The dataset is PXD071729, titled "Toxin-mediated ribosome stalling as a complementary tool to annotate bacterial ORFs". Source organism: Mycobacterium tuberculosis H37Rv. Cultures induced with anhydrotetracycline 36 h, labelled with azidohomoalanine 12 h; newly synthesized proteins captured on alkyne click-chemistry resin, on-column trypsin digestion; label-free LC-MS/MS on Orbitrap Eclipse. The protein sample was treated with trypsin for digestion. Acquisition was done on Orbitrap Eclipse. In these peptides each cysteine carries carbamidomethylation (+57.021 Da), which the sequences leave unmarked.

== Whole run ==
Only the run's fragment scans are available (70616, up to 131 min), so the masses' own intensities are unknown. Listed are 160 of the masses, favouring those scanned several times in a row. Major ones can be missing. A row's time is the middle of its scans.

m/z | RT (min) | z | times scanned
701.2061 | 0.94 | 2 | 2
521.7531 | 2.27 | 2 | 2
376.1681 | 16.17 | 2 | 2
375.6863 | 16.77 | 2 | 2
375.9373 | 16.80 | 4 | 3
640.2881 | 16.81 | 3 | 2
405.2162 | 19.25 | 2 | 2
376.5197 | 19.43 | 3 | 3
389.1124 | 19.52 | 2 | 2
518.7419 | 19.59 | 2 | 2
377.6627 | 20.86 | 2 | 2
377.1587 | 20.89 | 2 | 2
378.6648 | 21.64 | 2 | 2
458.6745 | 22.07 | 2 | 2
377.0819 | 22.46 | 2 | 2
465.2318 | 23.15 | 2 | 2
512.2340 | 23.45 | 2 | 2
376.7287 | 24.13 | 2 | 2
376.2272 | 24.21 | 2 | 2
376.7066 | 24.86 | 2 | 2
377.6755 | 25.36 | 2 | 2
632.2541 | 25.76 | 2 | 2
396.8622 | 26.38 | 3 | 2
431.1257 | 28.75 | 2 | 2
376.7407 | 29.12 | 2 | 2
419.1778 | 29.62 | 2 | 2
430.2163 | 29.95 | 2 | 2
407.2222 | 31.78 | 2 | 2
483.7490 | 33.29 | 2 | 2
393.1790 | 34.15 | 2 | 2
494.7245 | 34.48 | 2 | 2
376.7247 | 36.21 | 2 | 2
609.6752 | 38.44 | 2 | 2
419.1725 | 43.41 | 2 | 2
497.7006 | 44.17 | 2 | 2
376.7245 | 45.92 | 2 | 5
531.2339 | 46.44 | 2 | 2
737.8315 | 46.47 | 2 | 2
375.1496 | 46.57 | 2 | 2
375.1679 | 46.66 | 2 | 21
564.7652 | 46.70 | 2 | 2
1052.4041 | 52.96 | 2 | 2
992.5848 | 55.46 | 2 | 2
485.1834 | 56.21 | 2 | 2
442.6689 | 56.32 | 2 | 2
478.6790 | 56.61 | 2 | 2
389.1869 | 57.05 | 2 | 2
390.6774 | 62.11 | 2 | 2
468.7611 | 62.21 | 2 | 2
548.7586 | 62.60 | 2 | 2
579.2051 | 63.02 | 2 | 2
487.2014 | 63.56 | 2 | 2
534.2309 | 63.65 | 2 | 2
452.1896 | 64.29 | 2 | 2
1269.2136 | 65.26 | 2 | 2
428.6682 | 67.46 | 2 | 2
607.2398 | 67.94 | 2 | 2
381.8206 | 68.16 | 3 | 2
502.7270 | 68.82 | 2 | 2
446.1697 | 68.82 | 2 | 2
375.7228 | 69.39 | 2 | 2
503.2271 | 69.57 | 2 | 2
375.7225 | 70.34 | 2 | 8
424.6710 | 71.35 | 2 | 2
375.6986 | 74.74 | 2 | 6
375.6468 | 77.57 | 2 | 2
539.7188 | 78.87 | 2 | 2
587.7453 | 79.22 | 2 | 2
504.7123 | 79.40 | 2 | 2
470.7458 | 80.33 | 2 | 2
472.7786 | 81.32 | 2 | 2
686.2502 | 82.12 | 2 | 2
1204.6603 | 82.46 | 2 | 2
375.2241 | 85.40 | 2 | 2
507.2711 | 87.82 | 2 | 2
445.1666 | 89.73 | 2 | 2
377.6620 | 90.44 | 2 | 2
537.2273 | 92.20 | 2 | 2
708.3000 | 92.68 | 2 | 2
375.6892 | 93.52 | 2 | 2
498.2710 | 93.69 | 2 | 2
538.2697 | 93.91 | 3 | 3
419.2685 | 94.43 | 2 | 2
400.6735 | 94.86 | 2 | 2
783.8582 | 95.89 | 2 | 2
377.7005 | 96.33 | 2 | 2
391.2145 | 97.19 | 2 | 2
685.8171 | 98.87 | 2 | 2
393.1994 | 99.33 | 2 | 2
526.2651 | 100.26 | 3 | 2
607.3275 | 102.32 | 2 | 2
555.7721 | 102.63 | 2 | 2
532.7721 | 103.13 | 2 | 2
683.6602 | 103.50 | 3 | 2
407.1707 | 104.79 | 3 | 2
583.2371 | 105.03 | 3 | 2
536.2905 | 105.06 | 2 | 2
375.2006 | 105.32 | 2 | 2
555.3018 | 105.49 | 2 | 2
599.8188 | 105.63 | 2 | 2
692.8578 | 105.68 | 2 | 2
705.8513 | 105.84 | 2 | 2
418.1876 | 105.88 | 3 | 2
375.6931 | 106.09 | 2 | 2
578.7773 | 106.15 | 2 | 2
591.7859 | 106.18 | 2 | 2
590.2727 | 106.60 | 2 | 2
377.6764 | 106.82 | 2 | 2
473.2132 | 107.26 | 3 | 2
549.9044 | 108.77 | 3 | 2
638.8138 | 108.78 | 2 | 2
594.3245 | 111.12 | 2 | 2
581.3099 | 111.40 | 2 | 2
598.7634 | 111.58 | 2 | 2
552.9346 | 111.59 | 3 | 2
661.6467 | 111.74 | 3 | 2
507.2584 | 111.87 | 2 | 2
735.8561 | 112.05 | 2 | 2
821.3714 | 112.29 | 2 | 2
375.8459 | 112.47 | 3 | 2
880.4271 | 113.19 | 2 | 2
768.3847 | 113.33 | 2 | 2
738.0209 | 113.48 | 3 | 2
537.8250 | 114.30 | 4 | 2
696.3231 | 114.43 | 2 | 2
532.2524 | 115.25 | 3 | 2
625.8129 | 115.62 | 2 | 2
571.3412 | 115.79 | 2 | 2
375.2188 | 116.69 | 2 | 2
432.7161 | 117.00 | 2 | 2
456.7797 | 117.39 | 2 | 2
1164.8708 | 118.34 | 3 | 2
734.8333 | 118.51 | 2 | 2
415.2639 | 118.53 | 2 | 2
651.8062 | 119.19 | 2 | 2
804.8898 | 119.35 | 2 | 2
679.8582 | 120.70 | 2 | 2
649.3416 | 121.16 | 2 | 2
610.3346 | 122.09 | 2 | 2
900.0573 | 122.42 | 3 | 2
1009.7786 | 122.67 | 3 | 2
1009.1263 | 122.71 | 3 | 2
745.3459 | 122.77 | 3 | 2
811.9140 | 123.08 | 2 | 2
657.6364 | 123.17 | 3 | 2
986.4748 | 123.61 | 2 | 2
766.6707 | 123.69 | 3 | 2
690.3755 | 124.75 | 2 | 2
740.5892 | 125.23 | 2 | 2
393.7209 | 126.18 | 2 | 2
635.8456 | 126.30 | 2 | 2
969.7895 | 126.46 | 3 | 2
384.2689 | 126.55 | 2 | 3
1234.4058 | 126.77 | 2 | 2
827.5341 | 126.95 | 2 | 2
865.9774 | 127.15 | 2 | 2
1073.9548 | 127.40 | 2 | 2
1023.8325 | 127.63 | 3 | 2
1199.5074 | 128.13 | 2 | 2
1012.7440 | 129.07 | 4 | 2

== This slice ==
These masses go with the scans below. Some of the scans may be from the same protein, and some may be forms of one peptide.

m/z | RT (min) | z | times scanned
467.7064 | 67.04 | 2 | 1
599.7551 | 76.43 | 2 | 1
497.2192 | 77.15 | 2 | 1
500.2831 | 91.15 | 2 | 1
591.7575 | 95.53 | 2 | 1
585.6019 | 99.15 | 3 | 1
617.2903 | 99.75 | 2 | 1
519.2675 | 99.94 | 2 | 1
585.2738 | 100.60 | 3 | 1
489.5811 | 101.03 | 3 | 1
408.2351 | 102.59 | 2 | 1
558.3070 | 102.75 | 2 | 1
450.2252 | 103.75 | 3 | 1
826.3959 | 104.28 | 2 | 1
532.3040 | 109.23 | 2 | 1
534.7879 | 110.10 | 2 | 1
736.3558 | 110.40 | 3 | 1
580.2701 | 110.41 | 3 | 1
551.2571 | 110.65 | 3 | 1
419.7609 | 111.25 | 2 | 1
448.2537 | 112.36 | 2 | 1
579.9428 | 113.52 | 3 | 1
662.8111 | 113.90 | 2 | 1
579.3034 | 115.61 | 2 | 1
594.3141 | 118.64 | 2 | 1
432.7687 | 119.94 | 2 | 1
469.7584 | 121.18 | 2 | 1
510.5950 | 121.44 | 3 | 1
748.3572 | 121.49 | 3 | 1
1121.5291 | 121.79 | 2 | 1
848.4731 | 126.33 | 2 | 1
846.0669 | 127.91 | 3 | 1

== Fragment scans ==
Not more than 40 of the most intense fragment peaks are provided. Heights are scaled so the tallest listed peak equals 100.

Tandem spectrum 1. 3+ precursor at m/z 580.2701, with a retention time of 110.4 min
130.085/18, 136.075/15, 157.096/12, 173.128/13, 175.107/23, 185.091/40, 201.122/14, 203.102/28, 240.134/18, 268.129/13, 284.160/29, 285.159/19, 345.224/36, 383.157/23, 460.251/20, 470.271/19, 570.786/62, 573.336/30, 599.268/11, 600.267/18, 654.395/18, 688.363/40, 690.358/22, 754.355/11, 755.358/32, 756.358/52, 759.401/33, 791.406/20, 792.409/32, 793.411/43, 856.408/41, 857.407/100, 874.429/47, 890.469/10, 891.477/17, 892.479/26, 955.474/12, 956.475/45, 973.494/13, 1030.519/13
Peptide call: no peptide assigned

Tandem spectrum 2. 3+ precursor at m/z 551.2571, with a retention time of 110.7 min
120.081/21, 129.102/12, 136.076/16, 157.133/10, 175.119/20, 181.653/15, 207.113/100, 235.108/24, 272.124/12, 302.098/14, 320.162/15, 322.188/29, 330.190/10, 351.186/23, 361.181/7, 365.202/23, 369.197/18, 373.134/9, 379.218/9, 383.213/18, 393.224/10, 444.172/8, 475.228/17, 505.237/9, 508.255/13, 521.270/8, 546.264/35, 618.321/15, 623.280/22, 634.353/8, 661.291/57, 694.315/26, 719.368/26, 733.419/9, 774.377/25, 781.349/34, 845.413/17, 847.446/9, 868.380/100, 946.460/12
Peptide call: AADDAVYTALDANADR 99%
From: Glutamate-1-semialdehyde 2,1-aminomutase (hemL, P9WMN9)
Labelled peaks: 175.119 (y1 +R); 361.181 (y3 +AD); 475.228 (y4 +N); 546.264 (y5 +A); 661.291 (y6 +D); 774.377 (y7 +L); 845.413 (y8 +A); 946.460 (y9 +T); 373.134 (b4); 444.172 (b5 +A); 302.098 (int ADD); 136.076 (Y immonium)
Likely co-fragmented peptide: SFSSADDFAR [z=2] - 235.108 (b2); 393.224 (y3); 508.255 (y4); 623.280 (y5); 694.315 (y6); 781.349 (y7); 868.380 (y8)

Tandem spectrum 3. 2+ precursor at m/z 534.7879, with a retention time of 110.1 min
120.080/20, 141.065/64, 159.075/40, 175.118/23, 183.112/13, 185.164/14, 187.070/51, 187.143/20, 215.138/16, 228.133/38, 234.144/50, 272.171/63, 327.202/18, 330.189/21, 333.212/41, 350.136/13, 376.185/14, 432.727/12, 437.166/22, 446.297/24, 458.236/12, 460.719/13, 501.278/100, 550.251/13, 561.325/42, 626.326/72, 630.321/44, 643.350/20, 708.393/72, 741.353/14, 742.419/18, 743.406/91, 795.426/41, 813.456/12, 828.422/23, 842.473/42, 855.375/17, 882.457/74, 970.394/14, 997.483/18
Peptide call: LTIDPAPADR 99%
From: Uncharacterized protein Rv2569c (Rv2569c, P9WL93)
Labelled peaks: 175.118 (y1 +R); 458.236 (y4 +PAD); 626.326 (y6 +PA); 741.353 (y7 +D); 215.138 (b2 +LT); 708.393 (b7); 187.143 (a2)
Likely co-fragmented peptide: ADSSFDIVSK [z=2] - 187.070 (b2); 234.144 (y2); 333.212 (y3); 446.297 (y4); 561.325 (y5); 795.426 (y7); 882.457 (y8); 997.483 (y9)

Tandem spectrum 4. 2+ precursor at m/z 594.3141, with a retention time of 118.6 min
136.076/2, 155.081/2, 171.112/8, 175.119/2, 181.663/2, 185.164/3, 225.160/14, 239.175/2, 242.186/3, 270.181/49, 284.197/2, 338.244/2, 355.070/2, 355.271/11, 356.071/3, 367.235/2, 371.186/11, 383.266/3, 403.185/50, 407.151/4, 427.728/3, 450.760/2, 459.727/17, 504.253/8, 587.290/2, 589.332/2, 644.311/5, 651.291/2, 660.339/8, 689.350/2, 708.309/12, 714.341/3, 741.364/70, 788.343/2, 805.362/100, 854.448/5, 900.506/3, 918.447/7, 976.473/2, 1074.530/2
Peptide call: LGVLPGM[Oxidation]GGSQR 99%
From: Probable enoyl-CoA hydratase EchA8 (echA8, P9WNN9)
Labelled peaks: 175.119 (y1 +R); 504.253 (y5); 651.291 (y6 +M[Oxidation]); 708.309 (y7 +G); 805.362 (y8 +P); 403.185 (y8++); 918.447 (y9 +L); 459.727 (y9++); 1074.530 (y11 +GV); 171.112 (b2 +LG); 270.181 (b3 +V); 383.266 (b4 +L); 587.290 (y6-CH4SO); 644.311 (y7-CH4SO); 741.364 (y8-CH4SO); 788.343 (y8-NH3); 371.186 (y8-CH4SO++); 854.448 (y9-CH4SO); 427.728 (y9-CH4SO++); 242.186 (a3); 355.271 (a4); 155.081 (int PG); 367.235 (int GVLP)

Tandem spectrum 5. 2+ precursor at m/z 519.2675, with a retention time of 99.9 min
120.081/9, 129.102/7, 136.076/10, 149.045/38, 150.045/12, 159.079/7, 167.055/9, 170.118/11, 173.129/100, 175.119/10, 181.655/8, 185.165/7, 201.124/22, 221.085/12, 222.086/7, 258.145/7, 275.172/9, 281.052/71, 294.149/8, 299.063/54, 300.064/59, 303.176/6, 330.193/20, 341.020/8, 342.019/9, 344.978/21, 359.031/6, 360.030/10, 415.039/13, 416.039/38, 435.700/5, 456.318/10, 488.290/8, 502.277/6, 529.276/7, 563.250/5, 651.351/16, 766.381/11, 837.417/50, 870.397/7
Peptide call: SIADYGGVQK 99%
From: NADH-quinone oxidoreductase subunit M (nuoM, P9WIW5)
Labelled peaks: 275.172 (y2 +QK); 488.290 (y5 +GGV); 651.351 (y6 +Y); 766.381 (y7 +D); 837.417 (y8 +A); 201.124 (b2 +SI); 129.102 (y1-H2O); 258.145 (y2-NH3); 173.129 (a2); 136.076 (Y immonium)

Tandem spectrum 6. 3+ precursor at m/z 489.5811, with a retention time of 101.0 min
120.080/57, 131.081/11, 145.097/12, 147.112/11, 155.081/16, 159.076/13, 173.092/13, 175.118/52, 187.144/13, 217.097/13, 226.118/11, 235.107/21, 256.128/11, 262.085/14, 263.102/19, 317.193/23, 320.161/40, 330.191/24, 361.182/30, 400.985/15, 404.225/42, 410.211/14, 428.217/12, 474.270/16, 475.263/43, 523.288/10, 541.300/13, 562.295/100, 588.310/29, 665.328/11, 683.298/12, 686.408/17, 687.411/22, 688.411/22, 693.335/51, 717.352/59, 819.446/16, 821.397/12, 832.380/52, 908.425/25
Peptide call: ATATTISQMSASAAR 99%
From: Probable enoyl-CoA hydratase EchA8 (echA8, P9WNN9)
Labelled peaks: 175.118 (y1 +R); 317.193 (y3 +AA); 404.225 (y4 +S); 475.263 (y5 +A); 562.295 (y6 +S); 693.335 (y7 +M); 821.397 (y8 +Q); 908.425 (y9 +S); 173.092 (b2 +AT); 155.081 (b2-H2O); 226.118 (b3-H2O); 428.217 (b5-H2O); 541.300 (b6-H2O); 145.097 (a2); 131.081 (int SA-CO); 159.076 (int SA)

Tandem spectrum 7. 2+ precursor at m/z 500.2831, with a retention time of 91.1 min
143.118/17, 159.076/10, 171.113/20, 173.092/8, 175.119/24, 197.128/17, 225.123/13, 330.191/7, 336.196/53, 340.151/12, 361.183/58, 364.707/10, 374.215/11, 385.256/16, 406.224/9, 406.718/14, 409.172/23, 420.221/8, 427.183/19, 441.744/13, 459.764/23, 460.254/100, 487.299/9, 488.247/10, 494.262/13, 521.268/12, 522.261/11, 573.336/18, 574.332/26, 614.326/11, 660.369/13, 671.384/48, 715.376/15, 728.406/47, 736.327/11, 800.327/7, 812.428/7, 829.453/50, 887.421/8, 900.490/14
Peptide call: VATGPSIQAR 99%
From: ESX-1 secretion-associated protein EspI (espI, P9WJC5)
Labelled peaks: 175.119 (y1 +R); 374.215 (y3 +QA); 487.299 (y4 +I); 574.332 (y5 +S); 671.384 (y6 +P); 336.196 (y6++); 728.406 (y7 +G); 364.707 (y7++); 829.453 (y8 +T); 900.490 (y9 +A); 171.113 (b2 +VA); 812.428 (y8-NH3); 406.224 (y8-H2O++); 406.718 (y8-NH3++); 441.744 (y9-H2O++); 143.118 (a2); 159.076 (int TG); 173.092 (int AT)

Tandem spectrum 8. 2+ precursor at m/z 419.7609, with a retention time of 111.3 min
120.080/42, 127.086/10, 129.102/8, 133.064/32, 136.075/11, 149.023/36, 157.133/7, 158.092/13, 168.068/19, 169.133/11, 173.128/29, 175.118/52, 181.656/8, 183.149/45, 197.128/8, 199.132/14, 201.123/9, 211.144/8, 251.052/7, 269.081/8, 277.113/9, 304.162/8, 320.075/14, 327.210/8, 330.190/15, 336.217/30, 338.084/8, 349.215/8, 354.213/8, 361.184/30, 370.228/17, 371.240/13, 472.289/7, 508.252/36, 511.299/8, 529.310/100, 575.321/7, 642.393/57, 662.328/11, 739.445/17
Peptide call: VPIGTPVR 99%
From: FHA domain-containing protein FhaB (fhaB, P9WJB5)
Labelled peaks: 175.118 (y1 +R); 371.240 (y3 +PV); 472.289 (y4 +T); 529.310 (y5 +G); 642.393 (y6 +I); 739.445 (y7 +P); 370.228 (y7++); 197.128 (b2 +VP); 158.092 (y1-NH3); 354.213 (y3-NH3); 511.299 (y5-H2O); 169.133 (a2)

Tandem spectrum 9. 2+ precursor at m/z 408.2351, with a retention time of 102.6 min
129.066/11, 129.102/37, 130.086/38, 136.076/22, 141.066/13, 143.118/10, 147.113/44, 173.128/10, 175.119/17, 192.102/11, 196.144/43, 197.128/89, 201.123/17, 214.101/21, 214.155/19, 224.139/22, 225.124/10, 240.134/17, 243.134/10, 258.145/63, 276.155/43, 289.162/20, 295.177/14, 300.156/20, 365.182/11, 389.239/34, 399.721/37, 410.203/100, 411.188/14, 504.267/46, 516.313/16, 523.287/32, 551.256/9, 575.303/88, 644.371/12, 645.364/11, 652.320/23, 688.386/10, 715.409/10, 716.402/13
Peptide call: VAEIVER 60%; or AVEEIVR 20%
Another sequence also explains some of the peaks.
From: dTDP-4-amino-4,6-dideoxyglucose formyltransferase (Rv3404c, P9WKZ3), if the peptide is right
Labelled peaks (best match): 175.119 (y1 +R); 516.313 (y4 +IVE); 645.364 (y5 +E); 716.402 (y6 +A); 300.156 (b3 +VAE); 143.118 (a2); 399.721 (p-NH3++)
Likely co-fragmented peptide: QLADIEK [z=2] - 147.113 (y1); 276.155 (y2); 389.239 (y3); 504.267 (y4); 575.303 (y5); 688.386 (y6)

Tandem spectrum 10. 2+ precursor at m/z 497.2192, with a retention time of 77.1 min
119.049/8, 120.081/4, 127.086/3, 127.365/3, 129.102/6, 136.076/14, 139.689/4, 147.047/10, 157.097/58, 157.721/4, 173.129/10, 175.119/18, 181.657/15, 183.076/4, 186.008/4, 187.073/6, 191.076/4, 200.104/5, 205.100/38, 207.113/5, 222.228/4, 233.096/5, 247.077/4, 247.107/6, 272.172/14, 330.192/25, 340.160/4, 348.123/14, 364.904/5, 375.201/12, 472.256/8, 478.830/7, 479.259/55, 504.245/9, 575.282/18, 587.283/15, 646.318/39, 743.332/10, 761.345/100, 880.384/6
Peptide call: TMDAAEAER 99%
From: Probable enoyl-CoA hydratase EchA8 (echA8, P9WNN9)
Labelled peaks: 175.119 (y1 +R); 375.201 (y3 +AE); 504.245 (y4 +E); 575.282 (y5 +A); 646.318 (y6 +A); 761.345 (y7 +D); 233.096 (b2 +TM); 348.123 (b3 +D); 743.332 (y7-H2O); 205.100 (a2); 187.073 (int DA); 247.077 (int MD)

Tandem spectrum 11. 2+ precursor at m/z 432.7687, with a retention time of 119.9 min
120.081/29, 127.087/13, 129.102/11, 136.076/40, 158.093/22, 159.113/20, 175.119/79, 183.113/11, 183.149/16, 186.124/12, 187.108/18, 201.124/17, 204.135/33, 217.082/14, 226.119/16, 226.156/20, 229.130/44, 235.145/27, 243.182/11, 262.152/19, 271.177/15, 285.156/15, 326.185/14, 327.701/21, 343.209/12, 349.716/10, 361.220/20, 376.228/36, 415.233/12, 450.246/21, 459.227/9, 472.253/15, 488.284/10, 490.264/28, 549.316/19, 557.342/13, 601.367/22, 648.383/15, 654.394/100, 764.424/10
Peptide call: LPPTLPAR 99%
From: Phthiodiolone/phenolphthiodiolone dimycocerosates ketoreductase (Rv2951c, P9WIB7) (or a close relative)
Labelled peaks: 175.119 (y1 +R); 343.209 (y3 +PA); 557.342 (y5 +TL); 654.394 (y6 +P); 327.701 (y6++); 376.228 (y7++ +P); 158.093 (y1-NH3); 229.130 (y2-NH3); 326.185 (y3-NH3); 601.367 (b6-H2O); 183.149 (a2)

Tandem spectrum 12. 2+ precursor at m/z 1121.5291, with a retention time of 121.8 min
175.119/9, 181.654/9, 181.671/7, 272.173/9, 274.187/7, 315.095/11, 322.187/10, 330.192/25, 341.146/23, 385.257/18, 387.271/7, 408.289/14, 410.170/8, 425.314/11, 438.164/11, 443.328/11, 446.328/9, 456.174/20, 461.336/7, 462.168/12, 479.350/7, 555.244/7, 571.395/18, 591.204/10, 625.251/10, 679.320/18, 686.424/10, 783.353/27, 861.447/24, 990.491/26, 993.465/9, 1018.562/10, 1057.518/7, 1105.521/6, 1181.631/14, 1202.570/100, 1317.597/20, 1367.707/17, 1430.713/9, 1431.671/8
Peptide call: GSIPAGDDVLDPDEPTYDLPR 90%
From: DNA-binding protein Rv2175c (Rv2175c, O53509)
Labelled peaks: 175.119 (y1 +R); 272.173 (y2 +P); 385.257 (y3 +L); 861.447 (y7); 990.491 (y8 +E); 1105.521 (y9 +D); 1202.570 (y10 +P); 1317.597 (y11 +D); 341.146 (int PAGD); 456.174 (int PAGDD); 555.244 (int PAGDDV)

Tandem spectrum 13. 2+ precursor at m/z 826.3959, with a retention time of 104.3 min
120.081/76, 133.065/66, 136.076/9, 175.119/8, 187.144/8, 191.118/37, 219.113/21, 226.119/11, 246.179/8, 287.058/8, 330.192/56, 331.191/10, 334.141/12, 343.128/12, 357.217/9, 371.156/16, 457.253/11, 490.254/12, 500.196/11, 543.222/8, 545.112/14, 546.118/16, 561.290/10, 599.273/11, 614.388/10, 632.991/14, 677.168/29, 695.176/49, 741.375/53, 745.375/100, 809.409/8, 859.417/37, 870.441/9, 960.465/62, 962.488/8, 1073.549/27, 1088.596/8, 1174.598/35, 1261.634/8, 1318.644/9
Peptide call: FADGSTLTNPSADEVK 99%
From: Putative glutaredoxin Rv3198A (Rv3198A, P9WN17)
Labelled peaks: 246.179 (y2 +VK); 490.254 (y4 +DE); 561.290 (y5 +A); 745.375 (y7 +PS); 859.417 (y8 +N); 960.465 (y9 +T); 1073.549 (y10 +L); 1174.598 (y11 +T); 1261.634 (y12 +S); 1318.644 (y13 +G); 219.113 (b2 +FA); 334.141 (b3 +D); 357.217 (y3-H2O); 191.118 (a2); 371.156 (int PSAD); 500.196 (int PSADE); 599.273 (int PSADEV); 120.081 (F immonium)

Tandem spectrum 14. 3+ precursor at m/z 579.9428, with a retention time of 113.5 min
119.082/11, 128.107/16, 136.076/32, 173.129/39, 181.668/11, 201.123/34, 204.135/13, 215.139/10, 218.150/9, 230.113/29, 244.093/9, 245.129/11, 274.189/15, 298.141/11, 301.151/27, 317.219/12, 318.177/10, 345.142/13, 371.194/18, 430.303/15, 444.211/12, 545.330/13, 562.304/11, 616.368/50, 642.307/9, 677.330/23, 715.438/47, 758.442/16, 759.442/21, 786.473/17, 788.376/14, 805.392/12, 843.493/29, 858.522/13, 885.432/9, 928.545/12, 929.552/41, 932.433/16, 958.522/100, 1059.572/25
Peptide call: LEQINDGYQDMLNGK 90%
From: Alcohol dehydrogenase B (adhB, P9WQC7)
Labelled peaks: 204.135 (y2 +GK); 318.177 (y3 +N); 562.304 (y5 +ML); 677.330 (y6 +D); 805.392 (y7 +Q); 371.194 (b3 +LEQ); 301.151 (y3-NH3); 215.139 (a2); 136.076 (Y immonium)
Likely co-fragmented peptide: VTDGAVADIVAK [z=2] - 201.123 (b2); 218.150 (y2); 317.219 (y3); 430.303 (y4); 444.211 (b5); 545.330 (y5); 616.368 (y6); 715.438 (y7); 786.473 (y8); 843.493 (y9); 958.522 (y10); 1059.572 (y11)

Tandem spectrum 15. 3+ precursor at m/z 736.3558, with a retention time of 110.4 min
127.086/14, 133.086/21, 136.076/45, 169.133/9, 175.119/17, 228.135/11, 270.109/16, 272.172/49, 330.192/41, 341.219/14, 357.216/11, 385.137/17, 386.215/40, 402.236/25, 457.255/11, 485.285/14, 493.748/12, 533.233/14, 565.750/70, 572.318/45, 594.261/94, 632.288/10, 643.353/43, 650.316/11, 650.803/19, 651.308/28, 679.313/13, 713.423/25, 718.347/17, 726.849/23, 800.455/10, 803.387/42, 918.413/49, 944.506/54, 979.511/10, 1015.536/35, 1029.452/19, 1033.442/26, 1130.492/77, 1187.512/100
Peptide call: LMQCVADGPGYAGSSPTLGPTK 90%
From: Probable membrane glycine and proline rich protein (Rv1097c, O53445)
Labelled peaks: 402.236 (y4); 713.423 (y7 +PTL); 357.216 (y7++); 800.455 (y8 +S); 944.506 (y10 +GS); 1015.536 (y11 +A); 632.288 (b5); 1029.452 (b10); 136.076 (Y immonium)
Likely co-fragmented peptide: LGIGPDDCASVNPR [z=2] - 175.119 (y1); 272.172 (y2); 341.219 (b4); 386.215 (y3); 485.285 (y4); 572.318 (y5); 643.353 (y6); 803.387 (y7); 918.413 (y8); 1033.442 (y9); 1130.492 (y10); 1187.512 (y11)

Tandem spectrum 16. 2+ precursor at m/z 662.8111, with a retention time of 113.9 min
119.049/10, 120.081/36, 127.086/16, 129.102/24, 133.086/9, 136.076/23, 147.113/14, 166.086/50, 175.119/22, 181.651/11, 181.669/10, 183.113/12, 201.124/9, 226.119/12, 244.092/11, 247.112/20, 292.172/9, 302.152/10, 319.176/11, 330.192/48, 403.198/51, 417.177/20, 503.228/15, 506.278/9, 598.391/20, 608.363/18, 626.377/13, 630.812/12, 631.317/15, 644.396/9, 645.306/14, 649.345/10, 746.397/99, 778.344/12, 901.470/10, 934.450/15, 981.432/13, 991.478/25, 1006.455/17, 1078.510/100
Peptide call: VM[Oxidation]SGGMPAAAFGGR 90%
From: Glutamate-1-semialdehyde 2,1-aminomutase (hemL, P9WMN9)
Labelled peaks: 175.119 (y1 +R); 649.345 (y7); 746.397 (y8 +P); 934.450 (y10 +GM); 991.478 (y11 +G); 1078.510 (y12 +S); 247.112 (b2 +VM[Oxidation]); 183.113 (b2-CH4SO); 630.812 (p-CH4SO++); 120.081 (F immonium); 631.317 (p-CH4SO++ iso1)

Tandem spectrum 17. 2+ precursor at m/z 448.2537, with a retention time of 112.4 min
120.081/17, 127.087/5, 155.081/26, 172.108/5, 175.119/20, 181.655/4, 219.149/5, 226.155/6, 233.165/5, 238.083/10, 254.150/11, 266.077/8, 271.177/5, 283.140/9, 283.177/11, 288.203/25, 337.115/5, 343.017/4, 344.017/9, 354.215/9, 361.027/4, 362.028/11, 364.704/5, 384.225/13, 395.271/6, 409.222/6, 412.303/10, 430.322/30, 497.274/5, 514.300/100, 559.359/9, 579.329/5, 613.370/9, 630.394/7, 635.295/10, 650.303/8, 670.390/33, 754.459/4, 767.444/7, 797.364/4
Peptide call: AGPGVPELR 99%
From: Orotidine 5'-phosphate decarboxylase (pyrF, P9WIU3)
Labelled peaks: 175.119 (y1 +R); 288.203 (y2 +L); 514.300 (y4 +PE); 613.370 (y5 +V); 670.390 (y6 +G); 767.444 (y7 +P); 384.225 (y7++); 283.140 (b4); 271.177 (y2-NH3); 497.274 (y4-NH3); 127.087 (int GP-CO); 155.081 (int GP); 254.150 (int PGV)

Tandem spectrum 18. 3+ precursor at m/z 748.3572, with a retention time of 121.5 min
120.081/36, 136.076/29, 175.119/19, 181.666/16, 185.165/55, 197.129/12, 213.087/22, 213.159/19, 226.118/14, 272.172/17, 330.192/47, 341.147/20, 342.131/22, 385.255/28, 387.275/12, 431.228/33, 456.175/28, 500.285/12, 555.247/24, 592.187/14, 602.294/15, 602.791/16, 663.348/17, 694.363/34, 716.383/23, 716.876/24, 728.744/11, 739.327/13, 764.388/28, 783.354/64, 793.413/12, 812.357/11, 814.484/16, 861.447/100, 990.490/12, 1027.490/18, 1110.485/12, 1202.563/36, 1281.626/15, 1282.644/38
Peptide call: GSIPAGDDVLDPDEPTYDLPR picked at isotope +1 90%
From: DNA-binding protein Rv2175c (Rv2175c, O53509)
Labelled peaks: 175.119 (y1 +R); 272.172 (y2 +P); 385.255 (y3 +L); 500.285 (y4 +D); 663.348 (y5 +Y); 764.388 (y6 +T); 861.447 (y7 +P); 431.228 (y7++); 990.490 (y8 +E); 1202.563 (y10 +PD); 226.118 (int PAG); 341.147 (int PAGD); 342.131 (int PDE); 456.175 (int PAGDD); 136.076 (Y immonium)

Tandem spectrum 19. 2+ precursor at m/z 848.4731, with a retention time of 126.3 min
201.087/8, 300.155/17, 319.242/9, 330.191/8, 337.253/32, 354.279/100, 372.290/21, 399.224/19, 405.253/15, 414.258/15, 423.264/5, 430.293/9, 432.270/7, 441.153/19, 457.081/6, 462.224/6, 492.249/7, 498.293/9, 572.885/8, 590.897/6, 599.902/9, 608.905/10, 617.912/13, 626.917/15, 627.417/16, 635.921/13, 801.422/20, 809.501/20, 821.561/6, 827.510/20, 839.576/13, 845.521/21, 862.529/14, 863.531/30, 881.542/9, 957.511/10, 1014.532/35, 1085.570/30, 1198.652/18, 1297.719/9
Peptide call: AEVVVIAGGVGGAAAEAVR 90%
From: Molybdopterin molybdenumtransferase 1 (moeA1, P9WJQ7)
Labelled peaks: 801.422 (y9); 957.511 (y11 +GV); 1014.532 (y12 +G); 1085.570 (y13 +A); 1198.652 (y14 +I); 1297.719 (y15 +V); 201.087 (b2 +AE); 300.155 (b3 +V); 399.224 (b4 +V); 498.293 (b5 +V)

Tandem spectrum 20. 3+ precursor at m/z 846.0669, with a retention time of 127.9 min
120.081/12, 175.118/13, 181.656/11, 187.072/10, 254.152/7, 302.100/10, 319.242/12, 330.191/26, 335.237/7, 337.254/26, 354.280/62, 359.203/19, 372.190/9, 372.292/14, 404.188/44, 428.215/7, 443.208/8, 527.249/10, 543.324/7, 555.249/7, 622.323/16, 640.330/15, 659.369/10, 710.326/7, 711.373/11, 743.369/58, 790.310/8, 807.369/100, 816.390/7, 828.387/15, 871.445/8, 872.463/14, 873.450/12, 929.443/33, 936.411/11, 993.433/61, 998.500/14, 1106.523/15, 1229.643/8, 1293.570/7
Peptide call: IASPDGVAFASIDGELGEPSEM[Oxidation]TAR 90%
From: Protein Rv2993c (Rv2993c, I6Y276)
Labelled peaks: 175.118 (y1 +R); 710.326 (y6); 807.369 (y7 +P); 404.188 (y7++); 936.411 (y8 +E); 993.433 (y9 +G); 1106.523 (y10 +L); 640.330 (b7); 711.373 (b8 +A); 743.369 (y7-CH4SO); 372.190 (y7-CH4SO++); 254.152 (b3-H2O); 622.323 (b7-H2O); 998.500 (b11-H2O); 187.072 (int GE); 302.100 (int DGE); 120.081 (F immonium)

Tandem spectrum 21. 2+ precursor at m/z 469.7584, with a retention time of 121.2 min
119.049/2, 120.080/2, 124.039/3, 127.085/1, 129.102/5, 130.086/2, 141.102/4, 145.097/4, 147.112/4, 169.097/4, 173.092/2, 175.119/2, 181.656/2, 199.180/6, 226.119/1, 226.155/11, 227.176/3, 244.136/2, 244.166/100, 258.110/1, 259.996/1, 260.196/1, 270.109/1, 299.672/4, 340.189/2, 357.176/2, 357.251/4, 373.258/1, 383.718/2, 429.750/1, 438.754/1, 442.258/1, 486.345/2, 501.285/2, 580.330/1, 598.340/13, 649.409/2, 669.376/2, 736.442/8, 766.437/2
Peptide call: TAPAPPWAK 99%
From: ESX-1 secretion-associated protein EspI (espI, P9WJC5)
Labelled peaks: 147.112 (y1 +K); 501.285 (y4 +PWA); 598.340 (y5 +P); 299.672 (y5++); 669.376 (y6 +A); 766.437 (y7 +P); 383.718 (y7++); 173.092 (b2 +TA); 129.102 (y1-H2O); 130.086 (y1-NH3); 145.097 (a2)

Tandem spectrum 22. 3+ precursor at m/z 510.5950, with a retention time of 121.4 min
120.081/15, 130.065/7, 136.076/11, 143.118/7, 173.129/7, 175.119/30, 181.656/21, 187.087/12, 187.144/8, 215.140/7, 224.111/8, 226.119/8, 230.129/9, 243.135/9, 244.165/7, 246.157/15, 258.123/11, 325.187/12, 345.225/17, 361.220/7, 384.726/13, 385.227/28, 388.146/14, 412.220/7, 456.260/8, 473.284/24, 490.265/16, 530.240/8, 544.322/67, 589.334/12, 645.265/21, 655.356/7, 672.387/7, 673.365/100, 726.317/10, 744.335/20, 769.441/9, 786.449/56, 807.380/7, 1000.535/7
Peptide call: AWGSQDVIEAQVAR 99%
From: Probable enoyl-CoA hydratase EchA6 (echA6, P9WNP1)
Labelled peaks: 175.119 (y1 +R); 246.157 (y2 +A); 345.225 (y3 +V); 473.284 (y4 +Q); 544.322 (y5 +A); 673.365 (y6 +E); 786.449 (y7 +I); 258.123 (b2 +AW); 530.240 (b5 +GSQ); 645.265 (b6 +D); 744.335 (b7 +V); 456.260 (y4-NH3); 655.356 (y6-H2O); 384.726 (y7-H2O++); 726.317 (b7-H2O); 230.129 (a2); 215.140 (int IE-CO); 243.135 (int IE); 388.146 (int GSQD)

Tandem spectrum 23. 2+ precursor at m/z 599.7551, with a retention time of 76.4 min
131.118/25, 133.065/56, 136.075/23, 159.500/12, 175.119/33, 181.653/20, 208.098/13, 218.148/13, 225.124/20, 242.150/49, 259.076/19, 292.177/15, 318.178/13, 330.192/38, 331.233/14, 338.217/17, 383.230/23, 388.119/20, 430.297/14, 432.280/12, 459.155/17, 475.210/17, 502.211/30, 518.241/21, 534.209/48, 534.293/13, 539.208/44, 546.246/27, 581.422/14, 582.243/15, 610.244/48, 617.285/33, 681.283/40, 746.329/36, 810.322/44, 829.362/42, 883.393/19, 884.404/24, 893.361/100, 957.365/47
Peptide call: IQM[Oxidation]EAAGM[Oxidation]CR 99%
From: Alcohol dehydrogenase B (adhB, P9WQC7)
Labelled peaks: 175.119 (y1 +R); 539.208 (y4 +GM[Oxidation]C); 610.244 (y5 +A); 681.283 (y6 +A); 810.322 (y7 +E); 957.365 (y8 +M[Oxidation]); 242.150 (b2 +IQ); 475.210 (y4-CH4SO); 546.246 (y5-CH4SO); 617.285 (y6-CH4SO); 746.329 (y7-CH4SO); 893.361 (y8-CH4SO); 534.209 (y9-H2O++); 225.124 (b2-NH3)

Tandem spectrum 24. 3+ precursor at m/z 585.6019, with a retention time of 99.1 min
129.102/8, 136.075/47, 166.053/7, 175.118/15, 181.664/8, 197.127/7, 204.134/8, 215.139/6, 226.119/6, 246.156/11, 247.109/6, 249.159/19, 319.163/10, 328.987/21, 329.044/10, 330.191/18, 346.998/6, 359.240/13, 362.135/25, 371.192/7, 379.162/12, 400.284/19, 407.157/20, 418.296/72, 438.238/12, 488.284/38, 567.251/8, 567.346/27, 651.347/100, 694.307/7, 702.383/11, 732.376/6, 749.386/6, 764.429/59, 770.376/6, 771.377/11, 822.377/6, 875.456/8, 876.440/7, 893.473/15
Relative to scan 14, the neutral mass is about 16.98 Da heavier. The peaks in common include that scan's b3 and y2. Moved by the same mass: scan 14's y6 to 694.307, y7 to 822.377.
Peptide call: LEQINDGYQDM[Oxidation]LN[Deamidated]GK 75%
From: Alcohol dehydrogenase B (adhB, P9WQC7), if the peptide is right
Labelled peaks: 204.134 (y2 +GK); 319.163 (y3 +N[Deamidated]); 694.307 (y6 +DM[Oxidation]L); 822.377 (y7 +Q); 371.192 (b3 +LEQ); 770.376 (b7); 129.102 (y1-H2O); 215.139 (a2); 136.075 (Y immonium)

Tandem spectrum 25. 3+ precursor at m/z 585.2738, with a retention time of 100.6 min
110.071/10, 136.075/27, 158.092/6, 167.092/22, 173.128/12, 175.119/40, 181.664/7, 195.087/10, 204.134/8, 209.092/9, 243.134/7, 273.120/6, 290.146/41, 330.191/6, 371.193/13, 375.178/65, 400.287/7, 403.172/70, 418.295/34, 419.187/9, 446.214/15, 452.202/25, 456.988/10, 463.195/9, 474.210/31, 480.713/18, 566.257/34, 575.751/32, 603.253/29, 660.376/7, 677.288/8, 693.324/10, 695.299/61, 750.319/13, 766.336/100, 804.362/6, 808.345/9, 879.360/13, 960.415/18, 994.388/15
Compared with scan 14, the neutral mass is about 15.99 Da heavier. Recurring here: scan 14's b3 and y2. Shifted by that mass: scan 14's y6 to 693.324.
Peptide call: LEQINDGYQDM[Oxidation]LNGK 90%
From: Alcohol dehydrogenase B (adhB, P9WQC7)
Labelled peaks: 204.134 (y2 +GK); 693.324 (y6); 243.134 (b2 +LE); 371.193 (b3 +Q); 804.362 (y7-NH3); 136.075 (Y immonium)

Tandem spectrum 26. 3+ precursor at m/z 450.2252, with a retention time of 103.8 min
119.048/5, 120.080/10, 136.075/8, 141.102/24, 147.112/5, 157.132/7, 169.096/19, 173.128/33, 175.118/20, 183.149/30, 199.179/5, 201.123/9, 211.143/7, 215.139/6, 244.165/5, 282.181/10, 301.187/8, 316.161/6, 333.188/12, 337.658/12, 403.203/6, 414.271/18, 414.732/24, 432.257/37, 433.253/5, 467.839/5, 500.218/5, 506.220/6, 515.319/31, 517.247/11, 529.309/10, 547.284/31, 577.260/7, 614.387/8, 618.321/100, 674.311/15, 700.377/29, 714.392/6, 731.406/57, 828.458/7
Peptide call: AAAEFVGSVNGGNR 60%
From: Putative glutaredoxin Rv3198A (Rv3198A, P9WN17), if the peptide is right
Labelled peaks: 175.118 (y1 +R); 403.203 (y4 +GGN); 517.247 (y5 +N); 500.218 (y5-NH3); 120.080 (F immonium)
Likely co-fragmented peptide: APIADVTGR [z=2] - 169.096 (b2); 282.181 (b3); 333.188 (y3); 432.257 (y4); 547.284 (y5); 618.321 (y6); 731.406 (y7); 828.458 (y8)

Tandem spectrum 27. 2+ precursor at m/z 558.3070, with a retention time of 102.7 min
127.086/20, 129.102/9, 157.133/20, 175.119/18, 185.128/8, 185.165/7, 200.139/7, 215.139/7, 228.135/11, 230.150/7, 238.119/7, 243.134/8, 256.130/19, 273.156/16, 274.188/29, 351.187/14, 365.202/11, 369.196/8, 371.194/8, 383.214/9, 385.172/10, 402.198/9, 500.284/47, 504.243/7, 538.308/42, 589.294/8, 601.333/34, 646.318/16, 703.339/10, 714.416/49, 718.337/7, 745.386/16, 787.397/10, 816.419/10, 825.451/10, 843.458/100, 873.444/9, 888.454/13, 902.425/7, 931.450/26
Peptide call: no peptide assigned

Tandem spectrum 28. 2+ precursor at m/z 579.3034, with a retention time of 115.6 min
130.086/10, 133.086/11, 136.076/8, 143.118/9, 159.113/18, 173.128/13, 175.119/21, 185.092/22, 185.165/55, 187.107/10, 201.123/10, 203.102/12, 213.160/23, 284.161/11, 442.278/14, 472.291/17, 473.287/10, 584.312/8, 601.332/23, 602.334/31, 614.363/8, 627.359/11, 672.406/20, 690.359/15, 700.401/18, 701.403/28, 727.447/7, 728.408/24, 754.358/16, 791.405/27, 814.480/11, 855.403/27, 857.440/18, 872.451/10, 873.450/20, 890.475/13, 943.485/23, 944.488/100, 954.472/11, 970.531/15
Peptide call: DPMSITPAAVR 90%
From: Phthiodiolone/phenolphthiodiolone dimycocerosates ketoreductase (Rv2951c, P9WIB7) (or a close relative)
Labelled peaks: 175.119 (y1 +R); 614.363 (y6); 727.447 (y7 +I); 814.480 (y8 +S); 185.092 (a2)
Likely co-fragmented peptide: IVAGDVPESLR [z=2] - 213.160 (b2); 601.332 (y5); 700.401 (y6); 872.451 (y8); 943.485 (y9)

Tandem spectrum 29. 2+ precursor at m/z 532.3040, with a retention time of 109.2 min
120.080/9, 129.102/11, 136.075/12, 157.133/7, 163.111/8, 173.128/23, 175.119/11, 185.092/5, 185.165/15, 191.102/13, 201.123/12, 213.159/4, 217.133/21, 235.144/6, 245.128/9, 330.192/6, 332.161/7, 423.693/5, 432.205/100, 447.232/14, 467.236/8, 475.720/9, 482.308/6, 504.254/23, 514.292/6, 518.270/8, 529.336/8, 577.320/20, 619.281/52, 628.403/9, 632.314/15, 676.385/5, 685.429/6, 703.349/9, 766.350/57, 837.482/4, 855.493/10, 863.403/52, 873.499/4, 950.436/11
Peptide call: KTVSIVGSTTA 90%
From: Large ribosomal subunit protein bL27 (rpmA, P9WHB3)
Labelled peaks: 191.102 (y2 +TA); 529.336 (b5); 628.403 (b6 +V); 685.429 (b7 +G); 873.499 (b9 +ST); 855.493 (b9-H2O)
Likely co-fragmented peptide: ISPFDNQSR [z=2] - 175.119 (y1); 201.123 (b2); 504.254 (y4); 619.281 (y5); 766.350 (y6); 863.403 (y7); 950.436 (y8)

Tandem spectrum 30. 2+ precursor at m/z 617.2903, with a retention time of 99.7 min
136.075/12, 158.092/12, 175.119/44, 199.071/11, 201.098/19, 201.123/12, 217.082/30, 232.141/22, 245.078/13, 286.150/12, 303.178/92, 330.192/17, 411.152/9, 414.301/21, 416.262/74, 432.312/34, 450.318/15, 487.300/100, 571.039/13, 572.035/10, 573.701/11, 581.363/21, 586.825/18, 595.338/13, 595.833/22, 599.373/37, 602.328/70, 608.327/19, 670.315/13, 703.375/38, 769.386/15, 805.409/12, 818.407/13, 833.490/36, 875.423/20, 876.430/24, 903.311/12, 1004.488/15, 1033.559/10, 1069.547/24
Peptide call: YSDVVTSSYGR 90%
From: Uncharacterized protein Rv2569c (Rv2569c, P9WL93)
Labelled peaks: 175.119 (y1 +R); 232.141 (y2 +G); 670.315 (y6); 769.386 (y7 +V); 158.092 (y1-NH3); 136.075 (Y immonium)

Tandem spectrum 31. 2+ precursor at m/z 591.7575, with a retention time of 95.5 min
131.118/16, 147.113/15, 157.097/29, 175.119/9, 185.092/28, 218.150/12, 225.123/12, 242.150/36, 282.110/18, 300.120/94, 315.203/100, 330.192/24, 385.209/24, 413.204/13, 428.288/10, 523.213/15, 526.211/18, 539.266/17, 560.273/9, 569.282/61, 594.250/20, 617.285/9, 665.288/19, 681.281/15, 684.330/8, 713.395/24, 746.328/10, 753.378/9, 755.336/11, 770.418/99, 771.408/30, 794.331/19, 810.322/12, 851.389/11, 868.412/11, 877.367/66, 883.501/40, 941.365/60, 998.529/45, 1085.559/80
Compared with scan 23, this peptide measures about 16.00 Da lighter. Recurring here: scan 23's b2 and y1. Shifted by that mass: that scan's y4 to 523.213, y5 to 594.250, y6 to 665.288, y7 to 794.331, y8 to 941.365.
Peptide call: IQM[Oxidation]EAAGMCR 99%
From: Alcohol dehydrogenase B (adhB, P9WQC7)
Labelled peaks: 175.119 (y1 +R); 523.213 (y4 +GMC); 594.250 (y5 +A); 665.288 (y6 +A); 794.331 (y7 +E); 941.365 (y8 +M[Oxidation]); 242.150 (b2 +IQ); 877.367 (y8-CH4SO); 526.211 (y9-H2O++); 225.123 (b2-NH3)

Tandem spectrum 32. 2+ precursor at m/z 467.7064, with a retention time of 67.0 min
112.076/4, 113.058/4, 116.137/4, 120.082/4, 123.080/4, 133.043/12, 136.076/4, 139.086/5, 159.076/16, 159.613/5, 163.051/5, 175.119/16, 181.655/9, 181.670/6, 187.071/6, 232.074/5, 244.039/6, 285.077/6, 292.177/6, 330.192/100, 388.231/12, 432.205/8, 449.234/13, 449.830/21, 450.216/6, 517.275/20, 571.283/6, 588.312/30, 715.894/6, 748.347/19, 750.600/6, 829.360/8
Peptide call: DACAEVNR 99%
From: Molybdopterin molybdenumtransferase 1 (moeA1, P9WJQ7)
Labelled peaks: 175.119 (y1 +R); 388.231 (y3 +VN); 517.275 (y4 +E); 588.312 (y5 +A); 748.347 (y6 +C); 187.071 (b2 +DA); 571.283 (y5-NH3); 159.076 (a2); 133.043 (C(cam) immonium)

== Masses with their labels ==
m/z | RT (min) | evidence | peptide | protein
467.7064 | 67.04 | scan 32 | DACAEVNR | moeA1
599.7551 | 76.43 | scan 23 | IQM[Oxidation]EAAGM[Oxidation]CR | adhB
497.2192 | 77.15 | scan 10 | TMDAAEAER | echA8
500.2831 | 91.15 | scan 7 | VATGPSIQAR | espI
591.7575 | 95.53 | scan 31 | IQM[Oxidation]EAAGMCR | adhB
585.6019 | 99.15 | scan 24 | LEQINDGYQDM[Oxidation]LN[Deamidated]GK (uncertain) | adhB, if the peptide is right
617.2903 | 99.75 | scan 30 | YSDVVTSSYGR | Rv2569c
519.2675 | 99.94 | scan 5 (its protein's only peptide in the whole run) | SIADYGGVQK | nuoM (rests on one peptide)
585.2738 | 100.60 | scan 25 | LEQINDGYQDM[Oxidation]LNGK | adhB
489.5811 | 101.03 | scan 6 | ATATTISQMSASAAR | echA8
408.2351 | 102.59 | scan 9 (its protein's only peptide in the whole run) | VAEIVER (uncertain) | Rv3404c, if the peptide is right (rests on one peptide)
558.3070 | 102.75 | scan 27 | unknown | -
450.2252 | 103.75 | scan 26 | AAAEFVGSVNGGNR (uncertain) | Rv3198A, if the peptide is right
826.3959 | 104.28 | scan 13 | FADGSTLTNPSADEVK | Rv3198A
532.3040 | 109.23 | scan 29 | KTVSIVGSTTA | rpmA
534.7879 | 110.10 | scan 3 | LTIDPAPADR | Rv2569c
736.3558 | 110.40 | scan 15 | LMQCVADGPGYAGSSPTLGPTK | Probable membrane glycine and proline rich protein (O53445)
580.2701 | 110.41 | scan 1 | unknown | -
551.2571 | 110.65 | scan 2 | AADDAVYTALDANADR | hemL
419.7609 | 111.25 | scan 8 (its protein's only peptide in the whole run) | VPIGTPVR | fhaB (rests on one peptide)
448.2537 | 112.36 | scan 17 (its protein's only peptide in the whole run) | AGPGVPELR | pyrF (rests on one peptide)
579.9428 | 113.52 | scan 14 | LEQINDGYQDMLNGK | adhB
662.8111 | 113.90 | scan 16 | VM[Oxidation]SGGMPAAAFGGR | hemL
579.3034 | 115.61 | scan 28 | DPMSITPAAVR | Rv2951c (or a close relative)
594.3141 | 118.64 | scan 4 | LGVLPGM[Oxidation]GGSQR | echA8
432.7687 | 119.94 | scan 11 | LPPTLPAR | Rv2951c (or a close relative)
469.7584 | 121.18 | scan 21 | TAPAPPWAK | espI
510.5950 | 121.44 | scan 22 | AWGSQDVIEAQVAR | echA6
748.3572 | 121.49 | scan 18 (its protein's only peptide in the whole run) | GSIPAGDDVLDPDEPTYDLPR picked at isotope +1 | Rv2175c (rests on one peptide)
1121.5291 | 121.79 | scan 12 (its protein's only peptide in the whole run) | GSIPAGDDVLDPDEPTYDLPR | Rv2175c (rests on one peptide)
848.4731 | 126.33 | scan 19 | AEVVVIAGGVGGAAAEAVR | moeA1
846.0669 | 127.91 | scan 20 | IASPDGVAFASIDGELGEPSEM[Oxidation]TAR | Rv2993c

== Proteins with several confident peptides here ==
- Scans 2 and 16: 2 peptides of Glutamate-1-semialdehyde 2,1-aminomutase (hemL, P9WMN9). These scans cover residues 298-311 and 346-361 of its 462 residues.
- Scans 3 and 30: 2 peptides of Uncharacterized protein Rv2569c (Rv2569c, P9WL93). These scans cover residues 27-37 and 55-64 of its 314 residues.
- Scans 4, 6 and 10: 3 peptides of Probable enoyl-CoA hydratase EchA8 (echA8, P9WNN9). These scans cover residues 134-145, 164-172 and 191-205 of its 257 residues.
- Scans 7 and 21: 2 peptides of ESX-1 secretion-associated protein EspI (espI, P9WJC5). These scans cover residues 186-194 and 243-252 of its 666 residues.
- Scans 11 and 28: 2 peptides of Phthiodiolone/phenolphthiodiolone dimycocerosates ketoreductase (Rv2951c, P9WIB7). These scans cover residues 17-24 and 239-249 of its 381 residues. Each could also come from a close relative.
- Scans 14, 23, 25 and 31: 2 peptides of Alcohol dehydrogenase B (adhB, P9WQC7). These scans cover residues 32-41 and 348-362 of its 375 residues. Scan 24 may belong here too.
- Scans 19 and 32: 2 peptides of Molybdopterin molybdenumtransferase 1 (moeA1, P9WJQ7). These scans cover residues 228-235 and 257-275 of its 426 residues.